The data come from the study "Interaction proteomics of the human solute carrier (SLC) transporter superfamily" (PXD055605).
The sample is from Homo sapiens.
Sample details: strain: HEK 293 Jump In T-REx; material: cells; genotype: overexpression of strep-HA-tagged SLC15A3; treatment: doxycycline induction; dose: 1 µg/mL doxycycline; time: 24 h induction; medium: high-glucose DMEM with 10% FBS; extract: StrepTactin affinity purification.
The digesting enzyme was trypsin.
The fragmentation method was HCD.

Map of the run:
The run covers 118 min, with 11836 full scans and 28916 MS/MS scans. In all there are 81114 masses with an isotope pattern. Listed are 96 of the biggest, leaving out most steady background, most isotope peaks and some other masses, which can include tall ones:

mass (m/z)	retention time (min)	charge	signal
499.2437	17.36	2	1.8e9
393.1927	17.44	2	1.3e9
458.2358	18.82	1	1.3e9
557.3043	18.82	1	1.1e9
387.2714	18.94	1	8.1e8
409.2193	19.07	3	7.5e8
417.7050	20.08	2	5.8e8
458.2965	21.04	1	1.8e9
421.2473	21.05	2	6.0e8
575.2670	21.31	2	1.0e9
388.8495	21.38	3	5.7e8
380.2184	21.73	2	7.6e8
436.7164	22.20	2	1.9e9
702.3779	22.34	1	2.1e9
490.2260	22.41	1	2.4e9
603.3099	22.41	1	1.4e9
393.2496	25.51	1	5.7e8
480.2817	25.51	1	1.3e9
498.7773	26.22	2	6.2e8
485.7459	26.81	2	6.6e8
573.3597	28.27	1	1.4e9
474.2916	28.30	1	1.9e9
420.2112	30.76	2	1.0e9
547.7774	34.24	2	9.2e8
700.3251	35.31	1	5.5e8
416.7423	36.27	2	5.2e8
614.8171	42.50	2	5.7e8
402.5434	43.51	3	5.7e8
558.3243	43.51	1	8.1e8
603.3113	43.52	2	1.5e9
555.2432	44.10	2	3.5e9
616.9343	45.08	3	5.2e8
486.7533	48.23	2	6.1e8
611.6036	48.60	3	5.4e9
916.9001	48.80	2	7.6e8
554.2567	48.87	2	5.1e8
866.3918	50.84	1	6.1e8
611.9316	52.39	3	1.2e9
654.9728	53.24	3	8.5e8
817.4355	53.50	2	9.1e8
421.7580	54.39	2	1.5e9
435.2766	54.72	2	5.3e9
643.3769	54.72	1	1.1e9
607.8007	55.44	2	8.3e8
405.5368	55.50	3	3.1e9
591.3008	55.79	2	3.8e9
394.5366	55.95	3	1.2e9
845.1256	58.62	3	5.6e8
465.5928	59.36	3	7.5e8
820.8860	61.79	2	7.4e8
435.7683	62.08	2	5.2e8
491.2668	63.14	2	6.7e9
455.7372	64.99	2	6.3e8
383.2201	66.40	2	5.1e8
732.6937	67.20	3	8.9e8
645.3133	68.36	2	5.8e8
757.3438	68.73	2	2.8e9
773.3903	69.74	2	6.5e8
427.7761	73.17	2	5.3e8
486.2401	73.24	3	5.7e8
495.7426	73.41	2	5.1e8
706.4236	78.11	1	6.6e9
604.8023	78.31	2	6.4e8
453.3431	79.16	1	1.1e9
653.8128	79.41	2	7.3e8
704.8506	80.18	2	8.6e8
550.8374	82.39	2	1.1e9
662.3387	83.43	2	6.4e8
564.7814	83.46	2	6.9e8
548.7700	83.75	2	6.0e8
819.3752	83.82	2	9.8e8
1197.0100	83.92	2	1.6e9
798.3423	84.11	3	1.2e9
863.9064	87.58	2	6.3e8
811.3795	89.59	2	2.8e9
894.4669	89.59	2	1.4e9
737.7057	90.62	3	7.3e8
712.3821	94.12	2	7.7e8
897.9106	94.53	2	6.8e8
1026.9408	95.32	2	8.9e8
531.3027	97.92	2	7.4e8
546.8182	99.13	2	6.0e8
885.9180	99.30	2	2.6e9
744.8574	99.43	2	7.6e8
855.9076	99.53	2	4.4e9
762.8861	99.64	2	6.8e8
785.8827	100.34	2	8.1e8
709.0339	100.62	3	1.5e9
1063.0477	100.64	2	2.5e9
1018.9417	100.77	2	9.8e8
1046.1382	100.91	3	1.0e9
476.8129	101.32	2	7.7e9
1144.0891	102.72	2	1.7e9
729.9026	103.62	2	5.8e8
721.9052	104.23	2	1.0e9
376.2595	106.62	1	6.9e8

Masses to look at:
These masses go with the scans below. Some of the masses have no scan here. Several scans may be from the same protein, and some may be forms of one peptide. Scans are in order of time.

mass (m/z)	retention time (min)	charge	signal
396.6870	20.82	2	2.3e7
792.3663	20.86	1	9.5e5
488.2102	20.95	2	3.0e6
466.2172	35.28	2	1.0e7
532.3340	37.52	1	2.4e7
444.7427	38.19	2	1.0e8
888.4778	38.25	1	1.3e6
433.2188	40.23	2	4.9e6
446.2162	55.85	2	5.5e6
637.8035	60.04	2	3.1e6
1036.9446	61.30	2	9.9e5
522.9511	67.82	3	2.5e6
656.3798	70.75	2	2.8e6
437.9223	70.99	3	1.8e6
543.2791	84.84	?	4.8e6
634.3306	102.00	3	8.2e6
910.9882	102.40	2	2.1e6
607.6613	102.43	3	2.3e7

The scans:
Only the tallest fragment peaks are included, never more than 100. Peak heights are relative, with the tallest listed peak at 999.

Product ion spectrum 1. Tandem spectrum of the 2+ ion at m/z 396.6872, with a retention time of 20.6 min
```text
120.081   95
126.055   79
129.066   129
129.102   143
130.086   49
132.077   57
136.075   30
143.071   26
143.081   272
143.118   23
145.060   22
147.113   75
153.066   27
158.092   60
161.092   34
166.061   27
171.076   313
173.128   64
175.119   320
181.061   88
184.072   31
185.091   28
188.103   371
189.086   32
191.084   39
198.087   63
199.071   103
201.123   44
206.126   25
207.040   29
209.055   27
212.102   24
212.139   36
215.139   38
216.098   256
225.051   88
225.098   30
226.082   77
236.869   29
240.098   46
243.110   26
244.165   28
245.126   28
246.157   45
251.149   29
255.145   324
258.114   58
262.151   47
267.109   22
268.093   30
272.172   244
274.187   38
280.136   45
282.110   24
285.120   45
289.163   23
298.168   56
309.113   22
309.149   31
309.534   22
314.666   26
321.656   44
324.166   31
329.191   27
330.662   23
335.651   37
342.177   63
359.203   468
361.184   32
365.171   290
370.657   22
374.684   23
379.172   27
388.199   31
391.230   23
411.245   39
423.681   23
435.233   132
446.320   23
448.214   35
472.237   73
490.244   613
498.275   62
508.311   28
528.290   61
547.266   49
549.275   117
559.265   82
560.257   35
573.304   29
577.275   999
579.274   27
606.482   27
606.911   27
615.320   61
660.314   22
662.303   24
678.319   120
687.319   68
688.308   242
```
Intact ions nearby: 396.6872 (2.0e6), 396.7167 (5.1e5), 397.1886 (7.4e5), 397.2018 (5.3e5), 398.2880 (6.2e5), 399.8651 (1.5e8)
Best match: NTSMSPR (prob. 99%)
From: Ubiquitin-conjugating enzyme E2 J1 (UBE2J1, Q9Y385)
Fragment matches: y1 = 175.119 | y2 = 272.172 | y3 = 359.203 | y4 = 490.244 | y5 = 577.275 | y6 = 678.319 | b2 = 216.098 | y1-NH3 = 158.092 | y2-NH3 = 255.145 | y3-NH3 = 342.177 | y4-H2O = 472.237 | y5-H2O = 559.265 | y5-H2O++ = 280.136 | y6-H2O = 660.314 | y6-H2O++ = 330.662 | b2-H2O = 198.087 | b2-NH3 = 199.071 | b3-H2O = 285.120 | a2 = 188.103 | internal TS-CO = 161.092 | internal TS-H2O = 171.076 | internal SP = 185.091 | internal TS = 189.086

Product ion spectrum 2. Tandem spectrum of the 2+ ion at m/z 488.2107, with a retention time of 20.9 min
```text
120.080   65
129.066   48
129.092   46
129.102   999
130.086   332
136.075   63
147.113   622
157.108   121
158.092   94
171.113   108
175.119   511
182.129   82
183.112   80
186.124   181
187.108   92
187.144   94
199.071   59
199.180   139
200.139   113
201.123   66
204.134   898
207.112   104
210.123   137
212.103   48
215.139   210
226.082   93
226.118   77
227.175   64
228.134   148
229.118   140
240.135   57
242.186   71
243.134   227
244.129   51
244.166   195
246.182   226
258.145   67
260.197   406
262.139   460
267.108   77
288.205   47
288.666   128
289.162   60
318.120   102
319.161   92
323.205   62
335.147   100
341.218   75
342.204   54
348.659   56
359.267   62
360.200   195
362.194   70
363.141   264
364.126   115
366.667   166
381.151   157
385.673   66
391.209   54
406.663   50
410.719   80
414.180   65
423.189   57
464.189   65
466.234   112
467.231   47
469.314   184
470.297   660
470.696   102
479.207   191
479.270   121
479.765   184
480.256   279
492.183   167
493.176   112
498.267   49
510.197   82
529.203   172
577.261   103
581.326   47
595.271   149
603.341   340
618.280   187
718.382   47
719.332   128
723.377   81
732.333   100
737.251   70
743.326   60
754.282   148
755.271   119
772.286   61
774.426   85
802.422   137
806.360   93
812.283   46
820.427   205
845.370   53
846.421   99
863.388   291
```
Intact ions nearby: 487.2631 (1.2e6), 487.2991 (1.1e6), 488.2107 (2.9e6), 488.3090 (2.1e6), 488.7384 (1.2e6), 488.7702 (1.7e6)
Best match: ENHEFDGK (prob. 99%)
From: Long-chain fatty acid transport protein 2 (SLC27A2, O14975)
Fragment matches: y1 = 147.113 | y2 = 204.134 | y3 = 319.161 | y4 = 466.234 | y5 = 595.271 | y6 = 732.333 | y6++ = 366.667 | b3 = 381.151 | b4 = 510.197 | b6 = 772.286 | y1-H2O = 129.102 | y1-NH3 = 130.086 | y2-H2O = 186.124 | y2-NH3 = 187.108 | y5-H2O = 577.261 | b2-H2O = 226.082 | b3-H2O = 363.141 | b3-NH3 = 364.126 | b4-H2O = 492.183 | b6-H2O = 754.282 | b6-NH3 = 755.271 | b7-NH3 = 812.283 | precursor-H2O++ = 479.207 | internal HEFD = 529.203 | immonium F = 120.080

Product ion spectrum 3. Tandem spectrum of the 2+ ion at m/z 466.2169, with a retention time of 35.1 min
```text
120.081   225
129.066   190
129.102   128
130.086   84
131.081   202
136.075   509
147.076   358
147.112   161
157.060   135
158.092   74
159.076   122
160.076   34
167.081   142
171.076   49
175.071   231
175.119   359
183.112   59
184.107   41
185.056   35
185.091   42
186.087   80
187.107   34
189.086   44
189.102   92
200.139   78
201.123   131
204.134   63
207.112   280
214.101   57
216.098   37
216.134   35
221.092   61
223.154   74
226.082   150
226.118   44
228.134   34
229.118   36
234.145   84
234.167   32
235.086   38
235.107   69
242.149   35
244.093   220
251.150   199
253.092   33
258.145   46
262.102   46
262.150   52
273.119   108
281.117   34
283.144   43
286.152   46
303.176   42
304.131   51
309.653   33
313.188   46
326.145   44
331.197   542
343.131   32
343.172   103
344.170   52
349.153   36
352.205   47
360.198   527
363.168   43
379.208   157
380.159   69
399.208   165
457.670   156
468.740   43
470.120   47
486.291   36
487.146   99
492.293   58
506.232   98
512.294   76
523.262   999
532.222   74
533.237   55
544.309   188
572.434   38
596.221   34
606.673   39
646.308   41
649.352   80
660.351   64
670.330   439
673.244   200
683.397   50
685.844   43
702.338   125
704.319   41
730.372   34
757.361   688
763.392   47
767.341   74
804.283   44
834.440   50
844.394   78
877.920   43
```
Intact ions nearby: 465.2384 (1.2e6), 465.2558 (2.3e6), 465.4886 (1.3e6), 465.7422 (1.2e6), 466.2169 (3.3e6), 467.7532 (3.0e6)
Best match: SSSFYGQR (prob. 99%)
From: Mannosyl-oligosaccharide glucosidase (MOGS, Q13724)
Fragment matches: y1 = 175.119 | y2 = 303.176 | y3 = 360.198 | y4 = 523.262 | y5 = 670.330 | y6 = 757.361 | y7 = 844.394 | b2 = 175.071 | b3 = 262.102 | y1-NH3 = 158.092 | y2-NH3 = 286.152 | y3-NH3 = 343.172 | y4-NH3 = 506.232 | b2-H2O = 157.060 | b3-H2O = 244.093 | a2 = 147.076 | internal GQ = 186.087 | internal SF-CO = 207.112 | internal YG = 221.092 | internal SF = 235.107 | internal YGQ = 349.153 | immonium F = 120.081 | immonium Y = 136.075

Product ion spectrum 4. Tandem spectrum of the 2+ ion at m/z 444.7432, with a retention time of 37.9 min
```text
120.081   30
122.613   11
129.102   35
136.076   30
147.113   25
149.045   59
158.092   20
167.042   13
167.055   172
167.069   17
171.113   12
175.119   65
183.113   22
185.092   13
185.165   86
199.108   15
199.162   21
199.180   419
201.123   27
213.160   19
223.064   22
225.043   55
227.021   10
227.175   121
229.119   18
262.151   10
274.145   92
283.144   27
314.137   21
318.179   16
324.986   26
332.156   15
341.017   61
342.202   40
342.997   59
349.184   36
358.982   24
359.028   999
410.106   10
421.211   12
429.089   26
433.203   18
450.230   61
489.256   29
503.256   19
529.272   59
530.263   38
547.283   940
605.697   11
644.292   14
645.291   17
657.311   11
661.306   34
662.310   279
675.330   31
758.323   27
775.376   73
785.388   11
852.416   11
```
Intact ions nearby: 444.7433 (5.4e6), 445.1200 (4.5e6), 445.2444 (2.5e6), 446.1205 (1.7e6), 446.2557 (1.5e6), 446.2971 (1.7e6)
Best match: LLDPTSSR (prob. 99%)
From: Mannosyl-oligosaccharide glucosidase (MOGS, Q13724)
Fragment matches: y1 = 175.119 | y2 = 262.151 | y3 = 349.184 | y4 = 450.230 | y5 = 547.283 | y5++ = 274.145 | y6 = 662.310 | b2 = 227.175 | b3 = 342.202 | y1-NH3 = 158.092 | y3-NH3 = 332.156 | y4-NH3 = 433.203 | y5-H2O = 529.272 | a2 = 199.180 | internal PT-CO = 171.113 | internal PT = 199.108 | internal LD-CO = 201.123 | internal LD = 229.119 | internal DPT = 314.137

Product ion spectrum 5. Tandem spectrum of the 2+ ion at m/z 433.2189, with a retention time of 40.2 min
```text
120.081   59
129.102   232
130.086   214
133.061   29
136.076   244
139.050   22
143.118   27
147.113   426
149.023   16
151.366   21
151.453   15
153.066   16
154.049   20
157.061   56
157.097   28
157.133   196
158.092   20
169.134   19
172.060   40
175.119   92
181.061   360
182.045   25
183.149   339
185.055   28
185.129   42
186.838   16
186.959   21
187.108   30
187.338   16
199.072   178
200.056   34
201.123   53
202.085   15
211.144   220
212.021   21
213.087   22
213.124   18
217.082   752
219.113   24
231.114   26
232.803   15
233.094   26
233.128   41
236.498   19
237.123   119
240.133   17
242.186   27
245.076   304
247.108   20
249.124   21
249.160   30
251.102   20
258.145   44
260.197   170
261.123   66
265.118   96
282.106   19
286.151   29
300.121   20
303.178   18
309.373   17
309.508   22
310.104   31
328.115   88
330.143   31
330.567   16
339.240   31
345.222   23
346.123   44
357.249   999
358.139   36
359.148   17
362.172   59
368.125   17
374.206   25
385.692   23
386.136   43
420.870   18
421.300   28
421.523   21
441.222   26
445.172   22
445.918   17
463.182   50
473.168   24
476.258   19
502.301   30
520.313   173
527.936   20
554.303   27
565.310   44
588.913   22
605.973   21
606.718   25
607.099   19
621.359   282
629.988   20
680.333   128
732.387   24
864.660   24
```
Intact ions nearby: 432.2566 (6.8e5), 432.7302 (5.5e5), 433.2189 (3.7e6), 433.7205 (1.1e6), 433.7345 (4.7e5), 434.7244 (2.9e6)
Best match: DETYPIK (prob. 98%)
From: Polypeptide N-acetylgalactosaminyltransferase 3 (GALNT3, Q14435) (or a close relative)
Fragment matches: y1 = 147.113 | y2 = 260.197 | y3 = 357.249 | y4 = 520.313 | y5 = 621.359 | b2 = 245.076 | b3 = 346.123 | y1-H2O = 129.102 | y1-NH3 = 130.086 | y2-H2O = 242.186 | y3-H2O = 339.240 | y4-H2O = 502.301 | y6-H2O = 732.387 | b3-H2O = 328.115 | a2 = 217.082 | internal PI-CO = 183.149 | internal PI = 211.144 | internal YP-CO = 233.128 | internal TY-CO = 237.123 | internal TY-H2O = 247.108 | internal YP = 261.123 | internal TY = 265.118 | internal TYP = 362.172 | internal YPI = 374.206 | immonium Y = 136.076

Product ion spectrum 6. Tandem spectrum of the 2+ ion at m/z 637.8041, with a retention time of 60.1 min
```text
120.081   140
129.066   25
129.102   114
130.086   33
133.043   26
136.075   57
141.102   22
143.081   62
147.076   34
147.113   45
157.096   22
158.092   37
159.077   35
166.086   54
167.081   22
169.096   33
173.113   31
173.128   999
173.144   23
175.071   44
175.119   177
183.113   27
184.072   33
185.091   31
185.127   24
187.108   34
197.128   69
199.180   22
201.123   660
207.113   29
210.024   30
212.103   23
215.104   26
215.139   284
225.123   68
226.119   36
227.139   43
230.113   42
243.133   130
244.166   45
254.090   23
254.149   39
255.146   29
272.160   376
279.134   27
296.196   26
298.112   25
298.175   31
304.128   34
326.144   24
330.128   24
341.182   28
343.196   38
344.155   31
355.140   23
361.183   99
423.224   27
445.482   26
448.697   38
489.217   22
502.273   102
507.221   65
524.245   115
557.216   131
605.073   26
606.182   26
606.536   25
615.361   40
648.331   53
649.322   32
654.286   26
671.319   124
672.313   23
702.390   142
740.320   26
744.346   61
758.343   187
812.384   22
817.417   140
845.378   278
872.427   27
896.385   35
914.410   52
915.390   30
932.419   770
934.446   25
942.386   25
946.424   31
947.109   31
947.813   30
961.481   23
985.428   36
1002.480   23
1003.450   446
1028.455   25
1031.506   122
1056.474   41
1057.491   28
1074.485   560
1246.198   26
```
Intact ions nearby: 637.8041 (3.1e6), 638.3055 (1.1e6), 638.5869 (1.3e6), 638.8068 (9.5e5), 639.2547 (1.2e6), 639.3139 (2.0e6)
Best match: SLAASSSFYGQ(deam)R (prob. 98%)
From: Mannosyl-oligosaccharide glucosidase (MOGS, Q13724)
Fragment matches: y1 = 175.119 | y3 = 361.183 | y4 = 524.245 | y5 = 671.319 | y6 = 758.343 | y7 = 845.378 | y8 = 932.419 | y9 = 1003.450 | y10 = 1074.485 | b2 = 201.123 | b3 = 272.160 | b4 = 343.196 | y1-NH3 = 158.092 | y3-NH3 = 344.155 | y4-NH3 = 507.221 | y5-NH3 = 654.286 | y8-NH3 = 915.390 | y9-H2O = 985.428 | y10-H2O = 1056.474 | b2-H2O = 183.113 | b3-H2O = 254.149 | a2 = 173.128 | a3 = 244.166 | internal AA = 143.081 | internal SS-CO = 147.076 | internal AS = 159.077 | internal SS = 175.071 | internal LA = 185.127 | internal AAS-H2O = 212.103 | internal AAS = 230.113 | immonium F = 120.081 | immonium Y = 136.075

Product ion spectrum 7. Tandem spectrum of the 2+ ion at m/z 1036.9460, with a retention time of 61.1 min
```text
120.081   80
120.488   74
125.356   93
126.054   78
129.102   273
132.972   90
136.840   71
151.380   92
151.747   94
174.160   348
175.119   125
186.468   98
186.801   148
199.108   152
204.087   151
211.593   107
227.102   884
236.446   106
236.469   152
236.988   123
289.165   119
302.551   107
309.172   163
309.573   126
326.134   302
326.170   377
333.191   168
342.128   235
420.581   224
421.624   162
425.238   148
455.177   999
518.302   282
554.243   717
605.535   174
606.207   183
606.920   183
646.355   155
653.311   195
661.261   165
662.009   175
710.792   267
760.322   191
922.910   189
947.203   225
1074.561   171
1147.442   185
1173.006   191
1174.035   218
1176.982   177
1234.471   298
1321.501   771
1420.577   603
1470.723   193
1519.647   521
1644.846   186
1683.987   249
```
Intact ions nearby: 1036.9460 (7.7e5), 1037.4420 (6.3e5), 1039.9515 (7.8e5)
Best match: (ac)-ADPEVVVSSC(cam)SSHEEENR (prob. 99%)
From: Mucolipin-3 (MCOLN3, Q8TDD5)
Fragment matches: y1 = 175.119 | y2 = 289.165 | y9 = 1147.442 | y10 = 1234.471 | y11 = 1321.501 | y11++ = 661.261 | y12 = 1420.577 | y12++ = 710.792 | y13 = 1519.647 | y13++ = 760.322 | y16++ = 922.910 | b3 = 326.134 | b4 = 455.177 | b5 = 554.243 | b6 = 653.311 | internal PE-CO = 199.108 | internal PE = 227.102 | internal PEV = 326.170 | internal DPE = 342.128 | internal PEVV = 425.238

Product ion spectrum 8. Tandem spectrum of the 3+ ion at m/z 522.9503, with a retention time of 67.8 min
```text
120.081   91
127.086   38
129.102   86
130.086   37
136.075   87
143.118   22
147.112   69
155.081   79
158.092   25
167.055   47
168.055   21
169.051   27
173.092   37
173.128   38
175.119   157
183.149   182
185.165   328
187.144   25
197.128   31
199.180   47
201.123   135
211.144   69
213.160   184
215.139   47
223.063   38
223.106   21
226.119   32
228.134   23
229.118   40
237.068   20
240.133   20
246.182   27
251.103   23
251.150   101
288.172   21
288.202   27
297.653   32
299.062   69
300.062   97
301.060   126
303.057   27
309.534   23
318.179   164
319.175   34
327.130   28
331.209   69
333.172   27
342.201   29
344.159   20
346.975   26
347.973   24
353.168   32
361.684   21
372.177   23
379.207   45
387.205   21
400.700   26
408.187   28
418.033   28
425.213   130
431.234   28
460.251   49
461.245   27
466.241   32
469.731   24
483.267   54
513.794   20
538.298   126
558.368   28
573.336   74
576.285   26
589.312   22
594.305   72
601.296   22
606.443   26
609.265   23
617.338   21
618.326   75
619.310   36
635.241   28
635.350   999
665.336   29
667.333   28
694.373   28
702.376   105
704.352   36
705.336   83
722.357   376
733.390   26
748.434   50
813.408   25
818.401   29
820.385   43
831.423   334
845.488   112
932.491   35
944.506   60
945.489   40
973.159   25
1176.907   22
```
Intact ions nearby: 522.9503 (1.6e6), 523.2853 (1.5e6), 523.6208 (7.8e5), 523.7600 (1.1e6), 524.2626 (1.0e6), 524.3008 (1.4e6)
Best match: LHQSQAGPLPLSYR (prob. 99%)
From: Mannosyl-oligosaccharide glucosidase (MOGS, Q13724)
Fragment matches: y1 = 175.119 | y3 = 425.213 | y4 = 538.298 | y5 = 635.350 | y5++ = 318.179 | y6 = 748.434 | y7 = 845.488 | b2 = 251.150 | b3 = 379.207 | b4 = 466.241 | b5 = 594.305 | b5++ = 297.653 | b6 = 665.336 | b6++ = 333.172 | b7 = 722.357 | b7++ = 361.684 | b9 = 932.491 | y1-NH3 = 158.092 | y3-NH3 = 408.187 | y5-H2O = 617.338 | y5-NH3 = 618.326 | b5-H2O = 576.285 | b7-H2O = 704.352 | b7-NH3 = 705.336 | b7-NH3++ = 353.168 | internal GP-CO = 127.086 | internal GP = 155.081 | internal LS-CO = 173.128 | internal PL-CO = 183.149 | internal LS = 201.123 | internal PL = 211.144 | internal SY-CO = 223.106 | internal AGP = 226.119 | internal SY = 251.103 | internal QSQ = 344.159 | immonium Y = 136.075

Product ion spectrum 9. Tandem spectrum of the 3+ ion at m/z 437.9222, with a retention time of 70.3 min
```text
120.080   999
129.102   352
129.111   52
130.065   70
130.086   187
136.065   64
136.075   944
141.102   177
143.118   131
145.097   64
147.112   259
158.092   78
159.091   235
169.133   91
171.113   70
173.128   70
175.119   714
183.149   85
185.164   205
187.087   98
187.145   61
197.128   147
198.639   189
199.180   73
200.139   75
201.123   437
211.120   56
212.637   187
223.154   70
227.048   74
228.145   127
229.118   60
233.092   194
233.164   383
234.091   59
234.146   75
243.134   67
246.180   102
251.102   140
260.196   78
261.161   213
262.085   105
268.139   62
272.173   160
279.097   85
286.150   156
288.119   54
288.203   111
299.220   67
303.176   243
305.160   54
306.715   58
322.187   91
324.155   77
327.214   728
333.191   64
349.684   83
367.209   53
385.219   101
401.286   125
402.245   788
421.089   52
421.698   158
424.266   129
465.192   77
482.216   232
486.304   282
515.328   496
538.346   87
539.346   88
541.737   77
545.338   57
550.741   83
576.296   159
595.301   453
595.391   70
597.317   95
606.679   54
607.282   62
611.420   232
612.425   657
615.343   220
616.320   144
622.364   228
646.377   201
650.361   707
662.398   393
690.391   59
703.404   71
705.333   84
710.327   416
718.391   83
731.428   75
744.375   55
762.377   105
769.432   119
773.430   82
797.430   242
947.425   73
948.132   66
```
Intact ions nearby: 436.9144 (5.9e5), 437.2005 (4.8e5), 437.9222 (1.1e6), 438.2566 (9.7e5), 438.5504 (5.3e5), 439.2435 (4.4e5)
Best match: ARVPPEFLVQR (prob. 99%)
From: Mannosyl-oligosaccharide glucosidase (MOGS, Q13724)
Fragment matches: y1 = 175.119 | y2 = 303.176 | y3 = 402.245 | y4 = 515.328 | y5 = 662.398 | b2 = 228.145 | b3 = 327.214 | b4 = 424.266 | b4++ = 212.637 | b5++ = 261.161 | b6 = 650.361 | b7 = 797.430 | y1-NH3 = 158.092 | y2-NH3 = 286.150 | y3-NH3 = 385.219 | y6-H2O = 773.430 | b2-NH3 = 211.120 | a3 = 299.220 | a6 = 622.364 | a7 = 769.432 | internal PPE = 324.155 | immonium F = 120.080

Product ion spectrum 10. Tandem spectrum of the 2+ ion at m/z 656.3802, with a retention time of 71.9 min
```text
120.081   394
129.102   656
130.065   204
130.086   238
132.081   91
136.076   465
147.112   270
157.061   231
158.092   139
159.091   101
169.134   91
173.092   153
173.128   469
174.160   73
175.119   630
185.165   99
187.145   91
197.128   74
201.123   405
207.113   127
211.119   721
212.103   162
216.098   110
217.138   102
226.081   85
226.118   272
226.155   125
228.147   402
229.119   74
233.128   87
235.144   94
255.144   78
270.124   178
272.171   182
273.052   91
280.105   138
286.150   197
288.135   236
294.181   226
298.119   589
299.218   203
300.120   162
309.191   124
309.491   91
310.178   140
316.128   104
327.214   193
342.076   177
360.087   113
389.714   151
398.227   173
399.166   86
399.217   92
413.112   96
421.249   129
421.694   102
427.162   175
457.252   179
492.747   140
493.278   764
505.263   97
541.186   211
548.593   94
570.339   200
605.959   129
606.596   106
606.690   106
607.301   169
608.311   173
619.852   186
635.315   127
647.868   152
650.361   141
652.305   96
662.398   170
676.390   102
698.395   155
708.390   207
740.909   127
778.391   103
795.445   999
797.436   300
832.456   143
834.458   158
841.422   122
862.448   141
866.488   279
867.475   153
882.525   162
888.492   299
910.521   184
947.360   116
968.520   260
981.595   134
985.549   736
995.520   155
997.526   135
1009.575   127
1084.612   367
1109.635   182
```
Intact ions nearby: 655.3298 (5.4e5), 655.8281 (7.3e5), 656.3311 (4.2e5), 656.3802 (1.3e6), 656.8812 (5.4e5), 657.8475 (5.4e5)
The same neutral mass as scan 9, in a different charge state, but 2 min later. Shared peaks include scan 9's b2, b3, b6, b7, y1 and y5.
Best match: ARVPPEFLVQR (prob. 99%)
From: Mannosyl-oligosaccharide glucosidase (MOGS, Q13724)
Fragment matches: y1 = 175.119 | y5 = 662.398 | y7 = 888.492 | y8 = 985.549 | y8++ = 493.278 | y9 = 1084.612 | b2 = 228.147 | b3 = 327.214 | b6 = 650.361 | b7 = 797.436 | b7++ = 399.217 | b8 = 910.521 | b9 = 1009.575 | y1-NH3 = 158.092 | y2-NH3 = 286.150 | y8-NH3 = 968.520 | b2-NH3 = 211.119 | a3 = 299.218 | a8 = 882.525 | precursor-NH3++ = 647.868 | internal VPP = 294.181 | immonium F = 120.081

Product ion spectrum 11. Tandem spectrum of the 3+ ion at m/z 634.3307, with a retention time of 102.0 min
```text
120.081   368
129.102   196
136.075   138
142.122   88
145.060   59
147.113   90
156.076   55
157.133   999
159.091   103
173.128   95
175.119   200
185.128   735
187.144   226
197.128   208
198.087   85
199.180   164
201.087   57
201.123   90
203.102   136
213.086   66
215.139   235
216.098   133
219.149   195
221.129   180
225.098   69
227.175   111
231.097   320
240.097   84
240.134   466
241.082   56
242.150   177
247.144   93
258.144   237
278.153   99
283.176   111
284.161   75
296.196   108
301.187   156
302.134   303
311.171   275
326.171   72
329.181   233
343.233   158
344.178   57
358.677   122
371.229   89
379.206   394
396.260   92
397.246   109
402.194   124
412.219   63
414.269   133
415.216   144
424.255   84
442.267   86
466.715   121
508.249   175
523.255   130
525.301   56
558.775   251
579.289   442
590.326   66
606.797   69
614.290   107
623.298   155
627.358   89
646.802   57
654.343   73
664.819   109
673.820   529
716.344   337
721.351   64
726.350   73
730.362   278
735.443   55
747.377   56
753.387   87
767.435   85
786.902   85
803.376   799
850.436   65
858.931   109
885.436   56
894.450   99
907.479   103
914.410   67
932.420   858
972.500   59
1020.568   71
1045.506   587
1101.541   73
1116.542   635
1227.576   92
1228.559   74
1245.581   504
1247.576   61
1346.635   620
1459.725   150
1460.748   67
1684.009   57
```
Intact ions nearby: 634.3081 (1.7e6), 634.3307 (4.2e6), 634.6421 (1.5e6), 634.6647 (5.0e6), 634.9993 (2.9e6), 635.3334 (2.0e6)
Best match: LAGSLLTQ(deam)ALESHAEGFR (prob. 99%)
From: Mannosyl-oligosaccharide glucosidase (MOGS, Q13724)
Fragment matches: y1 = 175.119 | y3 = 379.206 | y4 = 508.249 | y5 = 579.289 | y6 = 716.344 | y6++ = 358.677 | y7 = 803.376 | y7++ = 402.194 | y8 = 932.420 | y8++ = 466.715 | y9 = 1045.506 | y9++ = 523.255 | y10 = 1116.542 | y10++ = 558.775 | y11 = 1245.581 | y11++ = 623.298 | y12 = 1346.635 | y12++ = 673.820 | y13 = 1459.725 | y13++ = 730.362 | y14++ = 786.902 | y16++ = 858.931 | y17++ = 894.450 | b2 = 185.128 | b3 = 242.150 | b4 = 329.181 | b5 = 442.267 | y8-H2O = 914.410 | y11-H2O = 1227.576 | y11-NH3 = 1228.559 | y11-H2O++ = 614.290 | y12-H2O++ = 664.819 | y13-H2O++ = 721.351 | y17-H2O++ = 885.436 | b4-H2O = 311.171 | b5-H2O = 424.255 | b8-H2O = 767.435 | a2 = 157.133 | a4 = 301.187 | a5 = 414.269 | internal GS = 145.060 | internal SL-CO = 173.128 | internal LT-CO = 187.144 | internal LT-H2O = 197.128 | internal AGS-H2O = 198.087 | internal LL-CO = 199.180 | internal Q(deam)A = 201.087 | internal SL = 201.123 | internal TQ(deam)-CO = 203.102 | internal TQ(deam)-H2O = 213.086 | internal LT = 215.139 | internal AGS = 216.098 | internal SH = 225.098 | internal LL = 227.175 | internal TQ(deam) = 231.097 | internal GSL-H2O = 240.134 | internal GSL = 258.144 | internal TQ(deam)A = 302.134 | internal GSLL = 371.229 | internal LTQ(deam)A = 415.216 | immonium F = 120.081

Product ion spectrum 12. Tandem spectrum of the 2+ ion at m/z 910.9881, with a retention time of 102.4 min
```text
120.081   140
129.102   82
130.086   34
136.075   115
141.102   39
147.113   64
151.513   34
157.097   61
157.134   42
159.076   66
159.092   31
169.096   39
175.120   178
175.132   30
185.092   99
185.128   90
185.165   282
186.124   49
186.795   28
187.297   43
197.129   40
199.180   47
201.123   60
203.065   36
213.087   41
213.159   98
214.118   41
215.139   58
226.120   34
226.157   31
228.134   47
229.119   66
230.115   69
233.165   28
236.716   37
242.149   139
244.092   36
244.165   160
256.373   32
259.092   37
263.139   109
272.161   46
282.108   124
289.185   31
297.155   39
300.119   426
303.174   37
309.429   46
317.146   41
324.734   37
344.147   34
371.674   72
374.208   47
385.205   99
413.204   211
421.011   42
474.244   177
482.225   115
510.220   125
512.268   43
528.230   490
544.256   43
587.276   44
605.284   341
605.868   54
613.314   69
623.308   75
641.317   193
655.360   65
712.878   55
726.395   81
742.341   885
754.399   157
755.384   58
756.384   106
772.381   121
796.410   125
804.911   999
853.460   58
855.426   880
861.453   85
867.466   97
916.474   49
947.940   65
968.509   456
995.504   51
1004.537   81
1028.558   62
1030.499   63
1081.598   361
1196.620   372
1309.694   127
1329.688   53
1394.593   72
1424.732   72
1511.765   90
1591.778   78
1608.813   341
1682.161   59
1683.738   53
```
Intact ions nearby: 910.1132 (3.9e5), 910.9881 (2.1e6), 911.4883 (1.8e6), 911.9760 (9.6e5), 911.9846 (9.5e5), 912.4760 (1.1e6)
Best match: VLPSDLDLLLHMNNAR (prob. 99%)
From: Protein THEM6 (THEM6, Q8WUY1)
Fragment matches: y1 = 175.120 | y4 = 474.244 | y5 = 605.284 | y6 = 742.341 | y7 = 855.426 | y8 = 968.509 | y9 = 1081.598 | y10 = 1196.620 | y11 = 1309.694 | y11++ = 655.360 | y12 = 1424.732 | y12++ = 712.878 | y13 = 1511.765 | y13++ = 756.384 | y14 = 1608.813 | y14++ = 804.911 | y15++ = 861.453 | b2 = 213.159 | b5 = 512.268 | b8 = 853.460 | y14-NH3 = 1591.778 | y14-NH3++ = 796.410 | a2 = 185.165 | internal PS-CO = 157.097 | internal PS = 185.092 | internal DL-CO = 201.123 | internal SD = 203.065 | internal DL = 229.119 | internal PSD-H2O = 282.108 | internal PSD = 300.119 | internal DLD = 344.147 | internal LPSD = 413.204 | internal PSDLD = 528.230 | internal PSDLDL = 641.317

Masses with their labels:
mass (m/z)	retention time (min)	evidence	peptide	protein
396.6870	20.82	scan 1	NTSMSPR	UBE2J1
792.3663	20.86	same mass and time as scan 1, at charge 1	NTSMSPR	UBE2J1
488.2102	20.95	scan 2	ENHEFDGK	SLC27A2
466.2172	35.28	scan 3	SSSFYGQR	MOGS
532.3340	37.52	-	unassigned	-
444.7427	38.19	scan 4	LLDPTSSR	MOGS
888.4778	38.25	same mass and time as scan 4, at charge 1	LLDPTSSR	MOGS
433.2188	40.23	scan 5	DETYPIK	GALNT3 (or a close relative)
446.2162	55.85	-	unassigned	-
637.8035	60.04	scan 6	SLAASSSFYGQ(deam)R	MOGS
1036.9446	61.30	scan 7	(ac)-ADPEVVVSSC(cam)SSHEEENR	MCOLN3
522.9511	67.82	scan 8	LHQSQAGPLPLSYR	MOGS
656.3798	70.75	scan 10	ARVPPEFLVQR	MOGS
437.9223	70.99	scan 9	ARVPPEFLVQR	MOGS
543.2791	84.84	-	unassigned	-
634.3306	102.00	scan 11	LAGSLLTQ(deam)ALESHAEGFR	MOGS
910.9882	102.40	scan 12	VLPSDLDLLLHMNNAR	THEM6
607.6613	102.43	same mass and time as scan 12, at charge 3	VLPSDLDLLLHMNNAR	THEM6

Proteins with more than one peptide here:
- Scans 3, 4, 6, 8, 9, 10 and 11: 6 peptides of Mannosyl-oligosaccharide glucosidase (MOGS, Q13724). These scans cover residues 352-369, 496-506, 548-561, 701-708 and 730-741 of its 837 residues.